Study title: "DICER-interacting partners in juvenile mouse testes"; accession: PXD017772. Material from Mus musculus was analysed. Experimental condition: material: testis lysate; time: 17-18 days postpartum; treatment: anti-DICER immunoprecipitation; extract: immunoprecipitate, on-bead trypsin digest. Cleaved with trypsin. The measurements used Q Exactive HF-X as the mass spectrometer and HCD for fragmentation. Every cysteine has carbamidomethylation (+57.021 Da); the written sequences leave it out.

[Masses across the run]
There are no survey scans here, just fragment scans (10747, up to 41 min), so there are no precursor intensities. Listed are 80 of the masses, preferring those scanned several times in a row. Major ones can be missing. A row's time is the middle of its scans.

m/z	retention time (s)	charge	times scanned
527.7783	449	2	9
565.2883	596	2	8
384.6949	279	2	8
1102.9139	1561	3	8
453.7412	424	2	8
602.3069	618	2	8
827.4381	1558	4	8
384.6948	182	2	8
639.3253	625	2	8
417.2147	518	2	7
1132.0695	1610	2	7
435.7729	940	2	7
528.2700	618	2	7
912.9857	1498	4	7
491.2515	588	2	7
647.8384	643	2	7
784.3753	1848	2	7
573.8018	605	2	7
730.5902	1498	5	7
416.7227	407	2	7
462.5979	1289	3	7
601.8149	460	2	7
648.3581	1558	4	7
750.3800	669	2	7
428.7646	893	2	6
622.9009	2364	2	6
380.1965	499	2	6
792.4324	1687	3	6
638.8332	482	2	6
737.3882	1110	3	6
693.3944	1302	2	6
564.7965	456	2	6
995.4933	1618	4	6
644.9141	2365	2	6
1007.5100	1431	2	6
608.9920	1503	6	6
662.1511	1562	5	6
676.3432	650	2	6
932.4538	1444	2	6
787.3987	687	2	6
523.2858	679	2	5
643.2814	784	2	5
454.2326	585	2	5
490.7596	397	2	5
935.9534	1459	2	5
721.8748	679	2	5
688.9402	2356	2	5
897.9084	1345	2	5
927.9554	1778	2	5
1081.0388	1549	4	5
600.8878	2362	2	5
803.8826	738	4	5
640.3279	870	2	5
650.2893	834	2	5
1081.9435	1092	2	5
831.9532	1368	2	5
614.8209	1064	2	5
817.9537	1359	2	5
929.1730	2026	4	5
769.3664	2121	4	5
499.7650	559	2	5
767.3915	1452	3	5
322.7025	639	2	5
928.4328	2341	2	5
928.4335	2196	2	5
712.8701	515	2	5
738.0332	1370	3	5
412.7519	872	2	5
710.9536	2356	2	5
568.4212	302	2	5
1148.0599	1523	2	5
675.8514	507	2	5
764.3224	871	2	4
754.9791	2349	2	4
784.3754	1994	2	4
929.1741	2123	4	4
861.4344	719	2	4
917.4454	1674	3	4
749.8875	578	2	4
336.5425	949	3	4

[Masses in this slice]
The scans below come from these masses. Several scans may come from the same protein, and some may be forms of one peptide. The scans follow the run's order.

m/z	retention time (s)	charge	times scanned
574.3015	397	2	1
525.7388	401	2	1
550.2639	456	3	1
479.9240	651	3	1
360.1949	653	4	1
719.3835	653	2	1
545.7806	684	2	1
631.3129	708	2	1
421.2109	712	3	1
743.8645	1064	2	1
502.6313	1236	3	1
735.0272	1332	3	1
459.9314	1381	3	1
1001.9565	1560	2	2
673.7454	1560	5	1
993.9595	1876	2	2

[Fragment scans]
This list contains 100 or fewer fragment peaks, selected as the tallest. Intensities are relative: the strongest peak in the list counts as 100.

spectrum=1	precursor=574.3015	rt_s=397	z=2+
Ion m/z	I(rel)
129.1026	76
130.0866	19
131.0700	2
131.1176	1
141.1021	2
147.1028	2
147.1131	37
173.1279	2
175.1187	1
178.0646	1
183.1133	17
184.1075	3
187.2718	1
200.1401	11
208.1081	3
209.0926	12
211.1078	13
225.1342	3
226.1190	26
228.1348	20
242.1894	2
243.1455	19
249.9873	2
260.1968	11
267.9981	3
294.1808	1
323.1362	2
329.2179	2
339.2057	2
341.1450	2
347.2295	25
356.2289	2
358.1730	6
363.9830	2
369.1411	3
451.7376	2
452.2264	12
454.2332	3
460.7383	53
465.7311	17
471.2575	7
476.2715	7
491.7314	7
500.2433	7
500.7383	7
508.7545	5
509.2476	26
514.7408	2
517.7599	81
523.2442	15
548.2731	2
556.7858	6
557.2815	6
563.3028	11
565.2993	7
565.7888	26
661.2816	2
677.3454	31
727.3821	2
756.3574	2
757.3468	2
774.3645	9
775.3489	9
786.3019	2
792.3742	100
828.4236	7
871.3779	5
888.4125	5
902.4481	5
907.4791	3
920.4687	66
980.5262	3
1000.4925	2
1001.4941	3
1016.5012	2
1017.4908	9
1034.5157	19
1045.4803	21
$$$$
Top hit: INKDNSESLK - firm
Fragment matches:
129.1026,y1-H2O
130.0866,y1-NH3
147.1131,y1
200.1401,a2
211.1078,b2-NH3
228.1348,b2
243.1455,internal-NK
260.1968,y2
329.2179,y3-H2O
339.2057,b3-NH3
347.2295,y3
356.2289,b3
358.1730,internal-NKD
451.7376,y8-H2O^2+
452.2264,y8-NH3^2+
454.2332,b4-NH3
460.7383,y8^2+
471.2575,b4
476.2715,y4
508.7545,y9-H2O^2+
509.2476,y9-NH3^2+
517.7599,y9^2+
563.3028,y5
565.2993,parent-H2O^2+
565.7888,parent-NH3^2+
677.3454,y6
774.3645,y7-H2O
775.3489,y7-NH3
792.3742,y7
871.3779,b8-NH3
888.4125,b8
920.4687,y8
1001.4941,b9
1016.5012,y9-H2O
1017.4908,y9-NH3
1034.5157,y9

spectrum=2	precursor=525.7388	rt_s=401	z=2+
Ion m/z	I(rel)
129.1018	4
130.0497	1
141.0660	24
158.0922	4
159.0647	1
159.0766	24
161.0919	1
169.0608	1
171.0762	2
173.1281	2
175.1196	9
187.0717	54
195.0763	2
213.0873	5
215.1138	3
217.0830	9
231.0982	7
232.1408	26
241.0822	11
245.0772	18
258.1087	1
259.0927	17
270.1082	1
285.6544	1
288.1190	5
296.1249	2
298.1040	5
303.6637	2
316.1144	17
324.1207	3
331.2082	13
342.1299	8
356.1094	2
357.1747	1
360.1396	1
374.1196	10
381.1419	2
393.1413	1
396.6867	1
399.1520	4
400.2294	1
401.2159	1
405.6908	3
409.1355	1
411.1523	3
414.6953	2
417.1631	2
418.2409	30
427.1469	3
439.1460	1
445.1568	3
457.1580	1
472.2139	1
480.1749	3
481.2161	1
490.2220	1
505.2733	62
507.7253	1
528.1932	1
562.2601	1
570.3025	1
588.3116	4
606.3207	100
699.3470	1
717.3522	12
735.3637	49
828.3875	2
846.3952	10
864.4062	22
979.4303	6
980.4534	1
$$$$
Top hit: ADEETSSVGR - firm
Fragment matches:
158.0922,y1-NH3
159.0766,a2
169.0608,b2-H2O
175.1196,y1
187.0717,b2
213.0873,internal-ET-H2O
215.1138,y2-NH3
217.0830,internal-DE-CO
231.0982,internal-ET
232.1408,y2
241.0822,internal-EE-H2O
245.0772,internal-DE
259.0927,internal-EE
288.1190,a3
298.1040,b3-H2O
303.6637,y6^2+
316.1144,b3
331.2082,y3
342.1299,internal-EET-H2O
356.1094,internal-DEE-H2O
360.1396,internal-EET
374.1196,internal-DEE
400.2294,y4-H2O
401.2159,y4-NH3
417.1631,a4
418.2409,y4
427.1469,b4-H2O
445.1568,b4
481.2161,y9-H2O^2+
490.2220,y9^2+
505.2733,y5
528.1932,b5-H2O
588.3116,y6-H2O
606.3207,y6
717.3522,y7-H2O
735.3637,y7
846.3952,y8-H2O
864.4062,y8
979.4303,y9

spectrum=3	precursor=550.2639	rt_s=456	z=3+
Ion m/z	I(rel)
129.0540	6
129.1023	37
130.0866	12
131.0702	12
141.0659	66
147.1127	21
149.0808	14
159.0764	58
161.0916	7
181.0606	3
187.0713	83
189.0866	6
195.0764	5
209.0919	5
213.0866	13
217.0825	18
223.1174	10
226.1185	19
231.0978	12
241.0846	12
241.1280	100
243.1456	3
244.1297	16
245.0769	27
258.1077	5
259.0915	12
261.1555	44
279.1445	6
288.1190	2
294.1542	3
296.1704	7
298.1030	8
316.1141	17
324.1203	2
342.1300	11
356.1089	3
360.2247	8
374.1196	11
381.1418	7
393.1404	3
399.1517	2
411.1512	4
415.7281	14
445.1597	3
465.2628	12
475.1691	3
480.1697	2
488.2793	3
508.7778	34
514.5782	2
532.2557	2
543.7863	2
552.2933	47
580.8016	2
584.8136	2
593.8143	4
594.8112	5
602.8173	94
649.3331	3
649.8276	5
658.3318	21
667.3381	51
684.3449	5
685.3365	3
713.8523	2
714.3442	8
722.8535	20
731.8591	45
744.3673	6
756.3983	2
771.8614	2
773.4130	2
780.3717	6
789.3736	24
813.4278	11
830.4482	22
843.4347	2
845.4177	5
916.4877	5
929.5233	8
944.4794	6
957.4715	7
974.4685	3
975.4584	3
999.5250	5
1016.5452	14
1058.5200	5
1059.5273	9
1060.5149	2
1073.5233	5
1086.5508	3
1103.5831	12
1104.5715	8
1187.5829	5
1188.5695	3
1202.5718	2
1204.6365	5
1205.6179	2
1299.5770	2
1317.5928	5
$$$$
Relative to scan 2, the neutral mass is about 598.31 Da heavier. The peaks in common include scan 2's b2, b3 and b4. Shifted by that mass: scan 2's y2 to 830.4482 (y7 here), y3 to 929.5233 (y8 here), y4 to 1016.5452 (y9 here), y5 to 1103.5831 (y10 here), y6 to 1204.6365 (y11 here).
Top hit: ADEETSSVGREQVNK - firm
Fragment matches:
129.1023,y1-H2O
130.0866,y1-NH3
147.1127,y1
159.0764,a2
161.0916,internal-TS-CO
187.0713,b2
189.0866,internal-TS
213.0866,internal-ET-H2O
217.0825,internal-DE-CO
231.0978,internal-ET
243.1456,y2-H2O
244.1297,y2-NH3
245.0769,internal-DE
258.1077,internal-EQ
259.0915,internal-EE
261.1555,y2
288.1190,a3
298.1030,b3-H2O
316.1141,b3
356.1089,internal-DEE-H2O
360.2247,y3
374.1196,internal-DEE
415.7281,y7^2+
445.1597,b4
465.2628,y8^2+
475.1691,internal-DEET
488.2793,y4
508.7778,y9^2+
543.7863,y10-NH3^2+
552.2933,y10^2+
593.8143,y11-H2O^2+
602.8173,y11^2+
658.3318,y12-H2O^2+
667.3381,y12^2+
722.8535,y13-H2O^2+
731.8591,y13^2+
756.3983,y6-NH3
780.3717,y14-H2O^2+
789.3736,y14^2+
813.4278,y7-NH3
830.4482,y7
929.5233,y8
999.5250,y9-NH3
1016.5452,y9
1086.5508,y10-NH3
1103.5831,y10
1204.6365,y11

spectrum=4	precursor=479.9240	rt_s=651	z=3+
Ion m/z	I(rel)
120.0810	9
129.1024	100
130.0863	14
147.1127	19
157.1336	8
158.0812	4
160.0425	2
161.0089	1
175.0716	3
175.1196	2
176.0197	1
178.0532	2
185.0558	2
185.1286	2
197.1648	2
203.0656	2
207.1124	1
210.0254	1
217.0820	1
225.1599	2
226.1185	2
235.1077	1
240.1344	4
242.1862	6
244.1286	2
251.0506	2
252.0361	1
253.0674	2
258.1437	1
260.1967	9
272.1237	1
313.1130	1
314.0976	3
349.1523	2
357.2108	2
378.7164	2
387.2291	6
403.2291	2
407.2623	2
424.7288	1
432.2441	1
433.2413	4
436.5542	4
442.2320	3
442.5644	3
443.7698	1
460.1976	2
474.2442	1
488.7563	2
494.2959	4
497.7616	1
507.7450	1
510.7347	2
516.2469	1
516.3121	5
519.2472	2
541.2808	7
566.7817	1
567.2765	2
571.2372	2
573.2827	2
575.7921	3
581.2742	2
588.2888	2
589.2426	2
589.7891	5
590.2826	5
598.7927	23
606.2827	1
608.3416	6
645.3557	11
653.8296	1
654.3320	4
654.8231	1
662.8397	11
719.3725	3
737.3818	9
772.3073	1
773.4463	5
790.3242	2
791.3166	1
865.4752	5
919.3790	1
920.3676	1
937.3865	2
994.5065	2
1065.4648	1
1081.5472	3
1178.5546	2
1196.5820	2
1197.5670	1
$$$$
Top hit: LKDSEKENSFLK - firm
Fragment matches:
120.0810,imm F
129.1024,y1-H2O
130.0863,y1-NH3
147.1127,y1
175.0716,internal-DS-CO
185.0558,internal-DS-H2O
203.0656,internal-DS
207.1124,internal-SF-CO
217.0820,internal-SE
225.1599,b2-NH3
235.1077,internal-SF
240.1344,internal-EK-H2O
242.1862,b2
244.1286,internal-KD
258.1437,internal-EK
260.1967,y2
349.1523,internal-NSF
357.2108,b3
407.2623,y3
424.7288,y7-NH3^2+
433.2413,y7^2+
474.2442,parent-NH3^3+
488.7563,y8-H2O^2+
494.2959,y4
497.7616,y8^2+
507.7450,b9-NH3^2+
516.2469,b9^2+
541.2808,y9^2+
573.2827,b5
581.2742,b10-NH3^2+
589.7891,b10^2+
590.2826,y10-NH3^2+
598.7927,y10^2+
608.3416,y5
653.8296,y11-H2O^2+
654.3320,y11-NH3^2+
662.8397,y11^2+
719.3725,y6-H2O
737.3818,y6
865.4752,y7
994.5065,y8
1081.5472,y9
1178.5546,b10
1196.5820,y10

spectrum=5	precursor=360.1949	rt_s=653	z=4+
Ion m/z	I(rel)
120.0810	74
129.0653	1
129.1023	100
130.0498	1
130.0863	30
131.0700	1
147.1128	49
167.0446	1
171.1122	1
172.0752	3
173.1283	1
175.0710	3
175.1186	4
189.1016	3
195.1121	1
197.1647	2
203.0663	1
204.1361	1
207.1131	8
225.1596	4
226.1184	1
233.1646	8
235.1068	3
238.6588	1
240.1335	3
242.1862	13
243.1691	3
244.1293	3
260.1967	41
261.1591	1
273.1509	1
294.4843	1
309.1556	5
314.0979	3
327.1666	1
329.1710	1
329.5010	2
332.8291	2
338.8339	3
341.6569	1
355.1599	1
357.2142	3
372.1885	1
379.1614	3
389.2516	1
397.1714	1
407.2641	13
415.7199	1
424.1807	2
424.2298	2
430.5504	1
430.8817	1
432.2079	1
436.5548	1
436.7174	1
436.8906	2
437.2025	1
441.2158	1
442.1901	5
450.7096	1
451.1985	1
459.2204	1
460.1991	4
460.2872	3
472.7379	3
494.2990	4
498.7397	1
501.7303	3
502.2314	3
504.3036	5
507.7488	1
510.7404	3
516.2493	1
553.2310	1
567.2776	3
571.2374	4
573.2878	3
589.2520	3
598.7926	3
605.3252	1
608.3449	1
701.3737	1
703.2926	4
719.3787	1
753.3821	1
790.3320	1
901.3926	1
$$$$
The same neutral mass as scan 4, at another charge and at about the same time. Shared peaks include scan 4's b5, b9^2+, y1, y2, y3, y4, y5 and y10^2+.
Top hit: LKDSEKENSFLK - firm
Fragment matches:
120.0810,imm F
129.1023,y1-H2O
130.0863,y1-NH3
147.1128,y1
175.0710,internal-DS-CO
203.0663,internal-DS
204.1361,y3^2+
207.1131,internal-SF-CO
225.1596,b2-NH3
233.1646,internal-FL-CO
235.1068,internal-SF
242.1862,b2
243.1691,y2-NH3
244.1293,internal-KD
260.1967,y2
261.1591,internal-FL
357.2142,b3
372.1885,internal-KEN
389.2516,y3-H2O
407.2641,y3
415.7199,b7^2+
459.2204,internal-KENS
472.7379,b8^2+
494.2990,y4
516.2493,b9^2+
573.2878,b5
598.7926,y10^2+
608.3449,y5
719.3787,y6-H2O

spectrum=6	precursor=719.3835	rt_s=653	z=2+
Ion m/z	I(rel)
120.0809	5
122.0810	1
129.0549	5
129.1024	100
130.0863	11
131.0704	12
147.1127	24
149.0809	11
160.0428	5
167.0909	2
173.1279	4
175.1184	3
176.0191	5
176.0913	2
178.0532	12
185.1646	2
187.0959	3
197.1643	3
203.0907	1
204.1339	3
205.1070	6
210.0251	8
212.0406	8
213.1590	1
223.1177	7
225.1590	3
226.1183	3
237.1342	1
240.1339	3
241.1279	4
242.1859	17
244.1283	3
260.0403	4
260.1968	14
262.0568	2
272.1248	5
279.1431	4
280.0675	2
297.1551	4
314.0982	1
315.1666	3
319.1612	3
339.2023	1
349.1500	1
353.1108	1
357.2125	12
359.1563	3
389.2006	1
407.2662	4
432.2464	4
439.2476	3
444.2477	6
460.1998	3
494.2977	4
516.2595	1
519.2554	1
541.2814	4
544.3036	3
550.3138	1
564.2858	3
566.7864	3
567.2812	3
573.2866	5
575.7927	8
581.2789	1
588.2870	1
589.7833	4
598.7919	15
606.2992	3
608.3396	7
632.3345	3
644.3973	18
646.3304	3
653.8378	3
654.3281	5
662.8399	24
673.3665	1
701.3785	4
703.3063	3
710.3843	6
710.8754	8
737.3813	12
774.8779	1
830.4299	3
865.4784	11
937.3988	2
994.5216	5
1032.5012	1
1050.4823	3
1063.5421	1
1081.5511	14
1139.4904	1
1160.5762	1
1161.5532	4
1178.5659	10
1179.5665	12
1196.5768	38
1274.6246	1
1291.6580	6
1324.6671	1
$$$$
Same neutral mass as scan 5, at another charge and at about the same time. Shared peaks include that scan's b5, b9^2+, y1, y2, y3, y4, y5 and y10^2+.
Top hit: LKDSEKENSFLK - firm
Fragment matches:
120.0809,imm F
129.1024,y1-H2O
130.0863,y1-NH3
147.1127,y1
225.1590,b2-NH3
242.1859,b2
244.1283,internal-KD
260.1968,y2
339.2023,b3-H2O
349.1500,internal-NSF
357.2125,b3
407.2662,y3
444.2477,b4
460.1998,internal-KDSE
494.2977,y4
516.2595,b9^2+
541.2814,y9^2+
573.2866,b5
581.2789,b10-NH3^2+
589.7833,b10^2+
598.7919,y10^2+
608.3396,y5
646.3304,b11^2+
653.8378,y11-H2O^2+
654.3281,y11-NH3^2+
662.8399,y11^2+
701.3785,b6
710.3843,parent-H2O^2+
710.8754,parent-NH3^2+
737.3813,y6
830.4299,b7
865.4784,y7
994.5216,y8
1063.5421,y9-H2O
1081.5511,y9
1161.5532,b10-NH3
1178.5659,b10
1179.5665,b10 isotope
1196.5768,y10
1274.6246,b11-NH3
1291.6580,b11
1324.6671,y11

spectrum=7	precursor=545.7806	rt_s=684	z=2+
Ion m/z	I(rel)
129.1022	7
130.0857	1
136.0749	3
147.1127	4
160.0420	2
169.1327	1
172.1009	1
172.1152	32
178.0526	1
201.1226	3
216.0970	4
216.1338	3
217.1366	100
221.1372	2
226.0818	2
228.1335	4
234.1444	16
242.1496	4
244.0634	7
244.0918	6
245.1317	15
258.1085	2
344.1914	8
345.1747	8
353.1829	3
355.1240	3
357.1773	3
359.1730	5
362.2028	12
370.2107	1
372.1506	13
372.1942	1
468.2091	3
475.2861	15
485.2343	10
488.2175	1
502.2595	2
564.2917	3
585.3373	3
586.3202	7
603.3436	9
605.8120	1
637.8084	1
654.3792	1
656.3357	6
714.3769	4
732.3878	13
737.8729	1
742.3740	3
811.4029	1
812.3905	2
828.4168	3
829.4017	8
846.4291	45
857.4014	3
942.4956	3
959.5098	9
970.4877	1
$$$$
Top hit: MLNEQLQSK - firm
Fragment matches:
129.1022,y1-H2O
130.0857,y1-NH3
147.1127,y1
216.0970,internal-QS
216.1338,y2-H2O
217.1366,a2
226.0818,internal-NE-H2O
228.1335,internal-LN
234.1444,y2
242.1496,internal-QL
244.0918,internal-NE
245.1317,b2
258.1085,internal-EQ
344.1914,y3-H2O
345.1747,y3-NH3
357.1773,internal-LNE
359.1730,b3
362.2028,y3
370.2107,internal-QLQ
372.1506,internal-NEQ
475.2861,y4
485.2343,internal-LNEQ
488.2175,b4
585.3373,y5-H2O
586.3202,y5-NH3
603.3436,y5
714.3769,y6-H2O
732.3878,y6
828.4168,y7-H2O
829.4017,y7-NH3
846.4291,y7
942.4956,y8-NH3
959.5098,y8

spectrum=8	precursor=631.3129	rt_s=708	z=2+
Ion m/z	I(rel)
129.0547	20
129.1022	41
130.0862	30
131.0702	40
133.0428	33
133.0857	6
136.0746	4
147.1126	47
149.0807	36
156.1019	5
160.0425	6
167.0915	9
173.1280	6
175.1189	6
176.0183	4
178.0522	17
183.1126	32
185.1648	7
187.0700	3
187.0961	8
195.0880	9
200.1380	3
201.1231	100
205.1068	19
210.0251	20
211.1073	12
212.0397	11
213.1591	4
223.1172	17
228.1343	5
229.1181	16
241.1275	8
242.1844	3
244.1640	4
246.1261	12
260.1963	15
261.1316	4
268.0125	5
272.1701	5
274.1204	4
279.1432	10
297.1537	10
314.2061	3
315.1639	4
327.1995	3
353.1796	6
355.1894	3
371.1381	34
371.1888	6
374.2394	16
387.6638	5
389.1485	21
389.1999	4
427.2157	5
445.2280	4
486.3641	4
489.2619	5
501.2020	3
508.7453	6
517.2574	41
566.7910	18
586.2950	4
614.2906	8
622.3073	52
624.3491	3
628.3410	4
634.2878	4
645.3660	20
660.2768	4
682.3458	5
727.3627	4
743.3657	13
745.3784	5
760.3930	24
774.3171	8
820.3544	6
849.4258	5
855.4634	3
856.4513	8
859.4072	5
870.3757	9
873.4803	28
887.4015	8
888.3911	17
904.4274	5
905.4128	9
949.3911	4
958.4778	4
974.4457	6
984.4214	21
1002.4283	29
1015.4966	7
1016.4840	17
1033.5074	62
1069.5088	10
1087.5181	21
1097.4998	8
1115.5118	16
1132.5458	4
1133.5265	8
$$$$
Top hit: EVCIDRDNLK - firm
Fragment matches:
129.1022,y1-H2O
130.0862,y1-NH3
133.0428,imm C(cam)
147.1126,y1
200.1380,internal-NL-CO
201.1231,a2
211.1073,b2-H2O
228.1343,internal-NL
229.1181,b2
242.1844,y2-H2O
246.1261,internal-CI-CO
260.1963,y2
274.1204,internal-CI
371.1381,b3-H2O
374.2394,y3
389.1485,b3
489.2619,y4
501.2020,internal-DRDN
508.7453,y8-NH3^2+
517.2574,y8^2+
566.7910,y9^2+
622.3073,parent-H2O^2+
628.3410,y5-NH3
645.3660,y5
743.3657,y6-NH3
760.3930,y6
855.4634,y7-H2O
856.4513,y7-NH3
870.3757,b7-H2O
873.4803,y7
888.3911,b7
984.4214,b8-H2O
1002.4283,b8
1015.4966,y8-H2O
1016.4840,y8-NH3
1033.5074,y8
1087.5181,a9
1097.4998,b9-H2O
1115.5118,b9

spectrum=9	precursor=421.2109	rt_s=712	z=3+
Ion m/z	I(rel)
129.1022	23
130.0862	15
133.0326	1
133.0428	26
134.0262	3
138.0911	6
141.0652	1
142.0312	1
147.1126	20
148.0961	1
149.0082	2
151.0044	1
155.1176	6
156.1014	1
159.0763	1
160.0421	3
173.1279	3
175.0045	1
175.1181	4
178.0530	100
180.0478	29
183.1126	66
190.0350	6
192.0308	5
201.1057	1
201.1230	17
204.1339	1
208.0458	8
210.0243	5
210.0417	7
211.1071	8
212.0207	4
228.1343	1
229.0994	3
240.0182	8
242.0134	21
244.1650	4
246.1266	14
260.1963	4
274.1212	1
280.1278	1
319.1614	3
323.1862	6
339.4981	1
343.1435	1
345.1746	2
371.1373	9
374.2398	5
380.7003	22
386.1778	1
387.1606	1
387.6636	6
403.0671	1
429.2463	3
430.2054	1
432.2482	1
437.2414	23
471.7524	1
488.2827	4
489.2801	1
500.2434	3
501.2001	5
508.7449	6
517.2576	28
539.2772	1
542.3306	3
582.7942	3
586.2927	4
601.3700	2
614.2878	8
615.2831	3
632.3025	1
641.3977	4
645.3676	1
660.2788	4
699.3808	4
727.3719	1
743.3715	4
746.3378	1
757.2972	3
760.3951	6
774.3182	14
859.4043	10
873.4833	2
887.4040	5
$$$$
The same neutral mass as scan 8, at another charge and at about the same time. Recurring here: scan 8's y1, y2, y3, y5, y6, y7 and y8^2+.
Top hit: EVCIDRDNLK - firm
Fragment matches:
129.1022,y1-H2O
130.0862,y1-NH3
133.0428,imm C(cam)
147.1126,y1
201.1230,a2
211.1071,b2-H2O
260.1963,y2
323.1862,y5^2+
345.1746,y8^3+
371.1373,b3-H2O
374.2398,y3
380.7003,y6^2+
386.1778,internal-RDN
387.1606,internal-DRD
437.2414,y7^2+
500.2434,internal-IDRD
508.7449,y8-NH3^2+
517.2576,y8^2+
645.3676,y5
743.3715,y6-NH3
760.3951,y6
873.4833,y7

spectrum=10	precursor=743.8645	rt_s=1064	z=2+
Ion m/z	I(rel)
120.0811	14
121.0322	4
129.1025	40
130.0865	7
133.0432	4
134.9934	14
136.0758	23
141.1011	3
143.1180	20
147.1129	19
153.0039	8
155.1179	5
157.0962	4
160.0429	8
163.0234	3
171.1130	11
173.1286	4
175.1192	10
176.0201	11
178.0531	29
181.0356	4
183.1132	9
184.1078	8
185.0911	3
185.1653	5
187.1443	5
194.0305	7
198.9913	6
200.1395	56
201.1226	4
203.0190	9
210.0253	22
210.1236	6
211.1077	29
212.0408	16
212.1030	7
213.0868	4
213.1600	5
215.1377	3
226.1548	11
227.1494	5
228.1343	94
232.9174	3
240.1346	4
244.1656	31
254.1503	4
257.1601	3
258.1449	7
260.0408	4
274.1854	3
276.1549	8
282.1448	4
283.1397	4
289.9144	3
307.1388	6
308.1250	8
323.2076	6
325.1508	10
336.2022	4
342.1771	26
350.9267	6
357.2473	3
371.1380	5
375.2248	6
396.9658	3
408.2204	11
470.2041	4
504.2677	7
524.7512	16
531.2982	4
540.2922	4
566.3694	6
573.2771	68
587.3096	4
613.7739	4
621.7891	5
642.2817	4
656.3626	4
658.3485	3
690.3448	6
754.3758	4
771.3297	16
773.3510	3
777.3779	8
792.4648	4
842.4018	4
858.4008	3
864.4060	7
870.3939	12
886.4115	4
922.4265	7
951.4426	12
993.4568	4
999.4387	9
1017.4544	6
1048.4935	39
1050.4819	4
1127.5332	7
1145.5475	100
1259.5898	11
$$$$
Top hit: NLNPPSSSWEVEK - firm
Fragment matches:
129.1025,y1-H2O
130.0865,y1-NH3
147.1129,y1
157.0962,internal-PS-CO
184.1078,internal-NP-CO
185.0911,internal-PS
200.1395,a2
210.1236,b2-H2O
211.1077,b2-NH3
212.1030,internal-NP
228.1343,b2
258.1449,y2-H2O
276.1549,y2
282.1448,internal-PPS
325.1508,b3-NH3
342.1771,b3
375.2248,y3
504.2677,y4
524.7512,y9^2+
573.2771,y10^2+
621.7891,y11-NH3^2+
690.3448,y5
777.3779,y6
864.4060,y7
951.4426,y8
1048.4935,y9
1127.5332,y10-H2O
1145.5475,y10
1259.5898,y11

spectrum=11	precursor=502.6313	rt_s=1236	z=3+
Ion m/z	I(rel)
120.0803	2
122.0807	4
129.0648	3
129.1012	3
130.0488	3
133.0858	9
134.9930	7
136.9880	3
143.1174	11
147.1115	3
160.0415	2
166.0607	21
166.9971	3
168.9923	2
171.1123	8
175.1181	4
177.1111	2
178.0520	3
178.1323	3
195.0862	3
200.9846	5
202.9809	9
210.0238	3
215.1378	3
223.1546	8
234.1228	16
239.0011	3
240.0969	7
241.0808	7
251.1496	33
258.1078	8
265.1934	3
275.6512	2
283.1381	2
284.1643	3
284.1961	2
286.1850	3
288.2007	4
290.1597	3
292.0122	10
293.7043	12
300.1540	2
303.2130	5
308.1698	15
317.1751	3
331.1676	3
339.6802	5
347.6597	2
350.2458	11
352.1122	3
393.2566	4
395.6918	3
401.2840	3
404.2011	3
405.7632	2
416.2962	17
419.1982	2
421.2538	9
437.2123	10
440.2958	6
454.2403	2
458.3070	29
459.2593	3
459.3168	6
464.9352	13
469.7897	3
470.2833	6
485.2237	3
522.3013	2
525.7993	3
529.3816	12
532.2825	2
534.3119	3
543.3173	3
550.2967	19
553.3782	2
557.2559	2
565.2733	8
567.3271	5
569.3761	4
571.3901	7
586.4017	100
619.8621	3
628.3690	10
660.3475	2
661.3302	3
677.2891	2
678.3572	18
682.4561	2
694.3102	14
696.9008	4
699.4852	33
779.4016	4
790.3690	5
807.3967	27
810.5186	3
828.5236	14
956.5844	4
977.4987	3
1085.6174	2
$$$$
Top hit: IHGLEQELGLLRK - firm
Fragment matches:
129.1012,y1-H2O
143.1174,internal-GL-CO
147.1115,y1
171.1123,internal-GL
195.0862,internal-HG
223.1546,a2
240.0969,internal-EQ-H2O
251.1496,b2
258.1078,internal-EQ
265.1934,y4^2+
275.6512,b5^2+
284.1961,internal-LGL
286.1850,y2-NH3
290.1597,b3-H2O
293.7043,y5^2+
300.1540,internal-GLE
303.2130,y2
308.1698,b3
331.1676,b6-NH3^2+
339.6802,b6^2+
350.2458,y6^2+
393.2566,a4
395.6918,b7-NH3^2+
404.2011,b7^2+
405.7632,y7-H2O^2+
416.2962,y3
421.2538,b4
437.2123,internal-HGLE
440.2958,internal-GLLR
464.9352,y12^3+
469.7897,y8-H2O^2+
470.2833,y8-NH3^2+
522.3013,a5
529.3816,y4
532.2825,b5-H2O
534.3119,y9-H2O^2+
543.3173,y9^2+
550.2967,b5
569.3761,y5-NH3
586.4017,y5
619.8621,y11-NH3^2+
628.3690,y11^2+
660.3475,b6-H2O
661.3302,b6-NH3
678.3572,b6
682.4561,y6-NH3
696.9008,y12^2+
699.4852,y6
779.4016,a7
790.3690,b7-NH3
807.3967,b7
810.5186,y7-H2O
828.5236,y7
956.5844,y8
977.4987,b9
1085.6174,y9

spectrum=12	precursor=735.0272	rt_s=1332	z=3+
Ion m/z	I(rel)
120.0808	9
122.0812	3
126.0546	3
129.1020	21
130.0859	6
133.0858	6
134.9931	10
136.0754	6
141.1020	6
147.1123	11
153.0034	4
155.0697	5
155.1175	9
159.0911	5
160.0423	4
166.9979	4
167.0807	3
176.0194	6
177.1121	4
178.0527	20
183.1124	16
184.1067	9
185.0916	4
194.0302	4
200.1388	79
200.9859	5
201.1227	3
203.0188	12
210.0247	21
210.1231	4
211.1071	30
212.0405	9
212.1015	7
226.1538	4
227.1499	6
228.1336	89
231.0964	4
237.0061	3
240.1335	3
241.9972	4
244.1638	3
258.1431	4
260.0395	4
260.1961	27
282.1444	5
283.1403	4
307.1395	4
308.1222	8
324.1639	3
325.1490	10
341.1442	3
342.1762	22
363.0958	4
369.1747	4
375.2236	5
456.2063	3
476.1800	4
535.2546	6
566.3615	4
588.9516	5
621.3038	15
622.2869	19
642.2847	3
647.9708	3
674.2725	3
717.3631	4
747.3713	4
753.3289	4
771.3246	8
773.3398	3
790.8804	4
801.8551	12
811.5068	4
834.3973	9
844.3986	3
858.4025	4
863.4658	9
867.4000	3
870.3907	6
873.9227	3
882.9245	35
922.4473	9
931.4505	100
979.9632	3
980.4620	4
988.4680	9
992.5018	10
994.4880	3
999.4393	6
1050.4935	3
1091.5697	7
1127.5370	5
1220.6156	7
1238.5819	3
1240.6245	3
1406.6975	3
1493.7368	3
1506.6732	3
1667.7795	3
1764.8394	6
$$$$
Against scan 10, the neutral mass is about 716.35 Da heavier. The peaks in common include that scan's b2, b3 and y1. Shifted by that mass: that scan's y2 to 992.5018 (y8 here), y3 to 1091.5697 (y9 here), y4 to 1220.6156 (y10 here), y5 to 1406.6975 (y11 here), y6 to 1493.7368 (y12 here).
Top hit: NLNPPSSSWEVEKLSCDLK - firm
Fragment matches:
129.1020,y1-H2O
130.0859,y1-NH3
147.1123,y1
159.0911,imm W
167.0807,internal-PS-H2O
183.1124,internal-LS-H2O
184.1067,internal-NP-CO
185.0916,internal-PS
200.1388,a2
201.1227,internal-LS
210.1231,b2-H2O
211.1071,b2-NH3
212.1015,internal-NP
228.1336,b2
240.1335,internal-EK-H2O
258.1431,internal-EK
260.1961,y2
282.1444,internal-PPS
324.1639,b3-H2O
325.1490,b3-NH3
342.1762,b3
363.0958,internal-SCD
369.1747,internal-PPSS
375.2236,y3
456.2063,internal-PPSSS
476.1800,internal-LSCD
535.2546,y4
621.3038,y16^3+
622.2869,y5
642.2847,internal-PPSSSW
674.2725,internal-PSSSWE
717.3631,y6-H2O
747.3713,y12^2+
790.8804,y13^2+
834.3973,y14^2+
863.4658,y7
873.9227,y15-H2O^2+
882.9245,y15^2+
922.4473,y16-H2O^2+
931.4505,y16^2+
979.9632,y17-NH3^2+
980.4620,y17-NH3^2+ isotope
988.4680,y17^2+
992.5018,y8
1091.5697,y9
1220.6156,y10
1406.6975,y11
1493.7368,y12
1667.7795,y14
1764.8394,y15

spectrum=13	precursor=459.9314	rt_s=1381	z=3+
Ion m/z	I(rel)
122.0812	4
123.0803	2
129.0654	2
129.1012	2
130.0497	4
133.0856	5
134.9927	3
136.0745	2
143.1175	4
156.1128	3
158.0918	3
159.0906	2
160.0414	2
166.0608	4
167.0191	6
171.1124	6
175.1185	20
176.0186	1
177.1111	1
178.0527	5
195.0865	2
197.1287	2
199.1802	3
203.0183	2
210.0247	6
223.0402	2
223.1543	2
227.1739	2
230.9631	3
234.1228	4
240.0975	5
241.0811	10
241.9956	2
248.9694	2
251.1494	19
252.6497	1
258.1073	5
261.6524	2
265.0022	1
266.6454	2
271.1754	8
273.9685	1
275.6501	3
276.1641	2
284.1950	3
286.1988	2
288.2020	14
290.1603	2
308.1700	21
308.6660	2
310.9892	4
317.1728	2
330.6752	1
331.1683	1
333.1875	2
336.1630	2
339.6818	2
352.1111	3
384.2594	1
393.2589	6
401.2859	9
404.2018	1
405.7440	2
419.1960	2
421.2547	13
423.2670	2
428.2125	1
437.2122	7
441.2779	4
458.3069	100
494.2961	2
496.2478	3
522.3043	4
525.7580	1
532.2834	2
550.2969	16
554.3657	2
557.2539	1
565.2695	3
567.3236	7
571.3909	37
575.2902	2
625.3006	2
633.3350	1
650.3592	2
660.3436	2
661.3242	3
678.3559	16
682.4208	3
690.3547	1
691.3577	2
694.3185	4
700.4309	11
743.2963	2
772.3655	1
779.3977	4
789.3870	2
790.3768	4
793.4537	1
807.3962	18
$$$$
Relative to scan 11, the neutral mass is about 128.10 Da lighter. The peaks in common include that scan's b3, b4, b5, b5^2+, b6, b6^2+, b7 and b7^2+. Moved by the same mass: scan 11's y2 to 175.1185 (y1 here), y3 to 288.2020 (y2 here), y4 to 401.2859 (y3 here), y5 to 458.3069 (y4 here), y6 to 571.3909 (y5 here).
Top hit: IHGLEQELGLLR - firm
Fragment matches:
143.1175,internal-GL-CO
158.0918,y1-NH3
171.1124,internal-GL
175.1185,y1
195.0865,internal-HG
199.1802,internal-LL-CO
223.1543,a2
227.1739,internal-LL
240.0975,internal-EQ-H2O
251.1494,b2
258.1073,internal-EQ
266.6454,b5-H2O^2+
271.1754,y2-NH3
275.6501,b5^2+
284.1950,internal-LGL
286.1988,y5^2+
288.2020,y2
290.1603,b3-H2O
308.1700,b3
330.6752,b6-H2O^2+
331.1683,b6-NH3^2+
339.6818,b6^2+
384.2594,y3-NH3
393.2589,a4
401.2859,y3
404.2018,b7^2+
405.7440,y7-H2O^2+
421.2547,b4
428.2125,internal-GLEQ
437.2122,internal-HGLE
441.2779,y4-NH3
458.3069,y4
522.3043,a5
532.2834,b5-H2O
550.2969,b5
554.3657,y5-NH3
571.3909,y5
650.3592,a6
660.3436,b6-H2O
661.3242,b6-NH3
678.3559,b6
682.4208,y6-H2O
700.4309,y6
779.3977,a7
789.3870,b7-H2O
790.3768,b7-NH3
807.3962,b7

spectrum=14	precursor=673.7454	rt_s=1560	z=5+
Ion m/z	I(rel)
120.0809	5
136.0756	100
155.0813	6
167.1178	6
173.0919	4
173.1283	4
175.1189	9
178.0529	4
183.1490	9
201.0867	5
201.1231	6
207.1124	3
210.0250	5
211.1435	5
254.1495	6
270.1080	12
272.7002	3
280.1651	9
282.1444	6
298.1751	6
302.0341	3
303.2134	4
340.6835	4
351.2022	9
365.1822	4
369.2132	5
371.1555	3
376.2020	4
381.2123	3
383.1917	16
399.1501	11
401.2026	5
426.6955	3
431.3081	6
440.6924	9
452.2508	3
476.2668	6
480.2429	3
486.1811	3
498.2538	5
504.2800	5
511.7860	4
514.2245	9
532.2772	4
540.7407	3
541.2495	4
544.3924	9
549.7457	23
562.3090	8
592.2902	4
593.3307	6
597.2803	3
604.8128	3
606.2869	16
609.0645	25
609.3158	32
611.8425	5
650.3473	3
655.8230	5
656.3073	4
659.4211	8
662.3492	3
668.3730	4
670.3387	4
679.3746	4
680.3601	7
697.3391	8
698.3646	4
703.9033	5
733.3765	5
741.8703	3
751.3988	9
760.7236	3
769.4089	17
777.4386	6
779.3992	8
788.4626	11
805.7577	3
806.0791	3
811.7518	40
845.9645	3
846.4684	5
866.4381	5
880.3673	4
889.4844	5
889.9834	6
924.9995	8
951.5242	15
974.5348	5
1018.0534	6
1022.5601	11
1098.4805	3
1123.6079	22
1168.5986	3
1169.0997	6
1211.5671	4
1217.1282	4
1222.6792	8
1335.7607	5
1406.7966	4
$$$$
Top hit: EAVTPLSAYPGDESVASHFALVTAYEDIKKR - firm
Fragment matches:
120.0809,imm F
136.0756,imm Y
155.0813,internal-PG
173.0919,a2
173.1283,internal-VT-CO
175.1189,y1
183.1490,internal-PL-CO
201.0867,b2
201.1231,internal-VT
211.1435,internal-PL
270.1080,internal-PGD
272.7002,y4^2+
280.1651,internal-VTP-H2O
282.1444,b3-H2O
298.1751,internal-VTP
303.2134,y2
369.2132,internal-AVTP
383.1917,b4-H2O
399.1501,internal-PGDE
401.2026,b4
431.3081,y3
476.2668,y7^2+
480.2429,b5-H2O
486.1811,internal-PGDES
498.2538,b5
511.7860,y8^2+
532.2772,internal-PLSAY
544.3924,y4
562.3090,y9^2+
611.8425,y10^2+
659.4211,y5
670.3387,parent-NH3^5+
680.3601,b7-H2O
698.3646,b7
703.9033,y12^2+
751.3988,b8-H2O
769.4089,b8
777.4386,y13^2+
779.3992,y21^3+
788.4626,y6
811.7518,y22^3+
845.9645,y14^2+
846.4684,y14^2+ isotope
889.4844,y15^2+
889.9834,y15^2+ isotope
924.9995,y16^2+
951.5242,y7
974.5348,y17^2+
1018.0534,y18^2+
1022.5601,y8
1123.6079,y9
1168.5986,y21^2+
1169.0997,y21^2+ isotope
1217.1282,y22^2+
1222.6792,y10
1335.7607,y11
1406.7966,y12

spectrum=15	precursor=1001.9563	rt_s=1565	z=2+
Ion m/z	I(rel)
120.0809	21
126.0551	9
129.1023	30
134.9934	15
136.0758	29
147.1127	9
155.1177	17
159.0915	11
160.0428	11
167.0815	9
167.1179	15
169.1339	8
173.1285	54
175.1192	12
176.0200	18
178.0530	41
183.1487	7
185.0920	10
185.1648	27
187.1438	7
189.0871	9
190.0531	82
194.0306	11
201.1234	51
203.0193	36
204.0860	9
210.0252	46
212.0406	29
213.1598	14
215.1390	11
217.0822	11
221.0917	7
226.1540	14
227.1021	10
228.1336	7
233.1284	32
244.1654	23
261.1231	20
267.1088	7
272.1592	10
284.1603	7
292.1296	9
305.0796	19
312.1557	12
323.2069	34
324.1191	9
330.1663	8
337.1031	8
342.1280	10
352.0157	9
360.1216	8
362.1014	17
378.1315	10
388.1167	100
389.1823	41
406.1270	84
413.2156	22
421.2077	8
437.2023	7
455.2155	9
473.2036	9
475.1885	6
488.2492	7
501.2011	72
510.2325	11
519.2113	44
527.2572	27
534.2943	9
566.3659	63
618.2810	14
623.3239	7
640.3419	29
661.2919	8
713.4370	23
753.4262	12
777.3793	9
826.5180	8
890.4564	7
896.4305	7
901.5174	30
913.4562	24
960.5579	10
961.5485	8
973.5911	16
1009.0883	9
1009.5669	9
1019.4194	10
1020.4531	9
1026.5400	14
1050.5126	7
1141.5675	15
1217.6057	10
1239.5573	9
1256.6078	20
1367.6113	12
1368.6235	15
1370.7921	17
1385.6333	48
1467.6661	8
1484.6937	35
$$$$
Top hit: (ac)-M(ox)DTLVEDDICILNHEK - firm
Fragment matches:
129.1023,y1-H2O
147.1127,y1
190.0531,b1
305.0796,b2
312.1557,internal-DTL-H2O
330.1663,internal-DTL
342.1280,b3-CH4SO
378.1315,a3
388.1167,b3-H2O
406.1270,b3
413.2156,y3
455.2155,b4-CH4SO
501.2011,b4-H2O
510.2325,y4-NH3
519.2113,b4
527.2572,y4
618.2810,b5
640.3419,y5
753.4262,y6
896.4305,y7-NH3
913.4562,y7
1026.5400,y8
1141.5675,y9
1239.5573,y10-NH3
1385.6333,y11
1467.6661,y12-NH3
1484.6937,y12

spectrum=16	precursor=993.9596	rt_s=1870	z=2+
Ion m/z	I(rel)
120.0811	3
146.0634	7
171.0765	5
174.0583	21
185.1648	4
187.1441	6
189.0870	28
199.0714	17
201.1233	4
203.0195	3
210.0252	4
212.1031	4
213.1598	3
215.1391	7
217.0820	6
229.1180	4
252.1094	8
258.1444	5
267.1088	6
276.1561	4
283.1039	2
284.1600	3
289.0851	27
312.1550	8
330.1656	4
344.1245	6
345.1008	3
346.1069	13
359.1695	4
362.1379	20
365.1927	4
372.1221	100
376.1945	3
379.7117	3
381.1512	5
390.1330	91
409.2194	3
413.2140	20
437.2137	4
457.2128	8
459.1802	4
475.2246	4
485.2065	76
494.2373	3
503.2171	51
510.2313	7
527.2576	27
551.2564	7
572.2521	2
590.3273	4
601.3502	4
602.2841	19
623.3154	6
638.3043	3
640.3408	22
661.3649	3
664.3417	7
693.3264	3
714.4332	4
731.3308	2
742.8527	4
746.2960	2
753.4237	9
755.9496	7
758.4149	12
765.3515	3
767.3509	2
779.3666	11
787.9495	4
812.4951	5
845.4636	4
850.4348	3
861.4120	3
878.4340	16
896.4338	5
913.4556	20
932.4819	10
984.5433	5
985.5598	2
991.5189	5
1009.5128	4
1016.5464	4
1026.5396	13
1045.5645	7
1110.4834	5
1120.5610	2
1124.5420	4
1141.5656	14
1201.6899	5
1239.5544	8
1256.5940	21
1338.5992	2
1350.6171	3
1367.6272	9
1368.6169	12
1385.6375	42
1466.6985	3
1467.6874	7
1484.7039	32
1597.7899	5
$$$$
Relative to scan 15, this peptide measures about 15.99 Da lighter. Recurring here: that scan's y4, y5, y6, y7, y8, y9, y11 and y12. Moved by the same mass: scan 15's b1 to 174.0583, b2 to 289.0851, b3 to 390.1330, b4 to 503.2171, b5 to 602.2841.
Top hit: (ac)-MDTLVEDDICILNHEK - firm
Fragment matches:
146.0634,a1
174.0583,b1
185.1648,internal-LV-CO
187.1441,internal-TL-CO
189.0870,internal-DT-CO
199.0714,internal-DT-H2O
201.1233,internal-VE-CO
213.1598,internal-LV
215.1391,internal-TL
217.0820,internal-DT
229.1180,internal-VE
252.1094,internal-NH
258.1444,y2-H2O
267.1088,internal-HE
276.1561,y2
289.0851,b2
312.1550,internal-DTL-H2O
330.1656,internal-DTL
362.1379,a3
365.1927,internal-LNH
372.1221,b3-H2O
381.1512,internal-NHE
390.1330,b3
413.2140,y3
475.2246,a4
485.2065,b4-H2O
494.2373,internal-LNHE
503.2171,b4
510.2313,y4-NH3
527.2576,y4
602.2841,b5
623.3154,y5-NH3
640.3408,y5
693.3264,y11^2+
731.3308,b6
742.8527,y12^2+
753.4237,y6
896.4338,y7-NH3
913.4556,y7
1009.5128,y8-NH3
1026.5396,y8
1124.5420,y9-NH3
1141.5656,y9
1256.5940,y10
1367.6272,y11-H2O
1368.6169,y11-NH3
1385.6375,y11
1466.6985,y12-H2O
1467.6874,y12-NH3
1484.7039,y12
1597.7899,y13

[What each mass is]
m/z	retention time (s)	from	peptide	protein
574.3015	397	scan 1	INKDNSESLK	Azi2
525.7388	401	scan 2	ADEETSSVGR	Azi2
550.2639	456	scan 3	ADEETSSVGREQVNK	Azi2
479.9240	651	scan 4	LKDSEKENSFLK	Azi2
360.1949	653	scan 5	LKDSEKENSFLK	Azi2
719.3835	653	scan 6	LKDSEKENSFLK	Azi2
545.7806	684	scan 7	MLNEQLQSK	Azi2
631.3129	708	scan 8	EVCIDRDNLK	Azi2
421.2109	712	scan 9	EVCIDRDNLK	Azi2
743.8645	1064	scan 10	NLNPPSSSWEVEK	Azi2
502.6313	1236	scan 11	IHGLEQELGLLRK	Azi2
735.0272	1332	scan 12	NLNPPSSSWEVEKLSCDLK	Azi2
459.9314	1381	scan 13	IHGLEQELGLLR	Azi2
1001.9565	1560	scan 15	(ac)-M(ox)DTLVEDDICILNHEK	Azi2
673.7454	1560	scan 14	EAVTPLSAYPGDESVASHFALVTAYEDIKKR	Azi2
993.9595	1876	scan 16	(ac)-MDTLVEDDICILNHEK	Azi2

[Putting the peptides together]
- Scans 1, 2, 3, 4, 5, 6, 7, 8, 9, 10, 11, 12, 13, 14, 15 and 16: 12 peptides of 5-azacytidine-induced protein 2 (Azi2, Q9QYP6). These scans cover residues 1-16, 21-63, 78-92, 99-108, 114-132 and 151-182 of its 405 residues.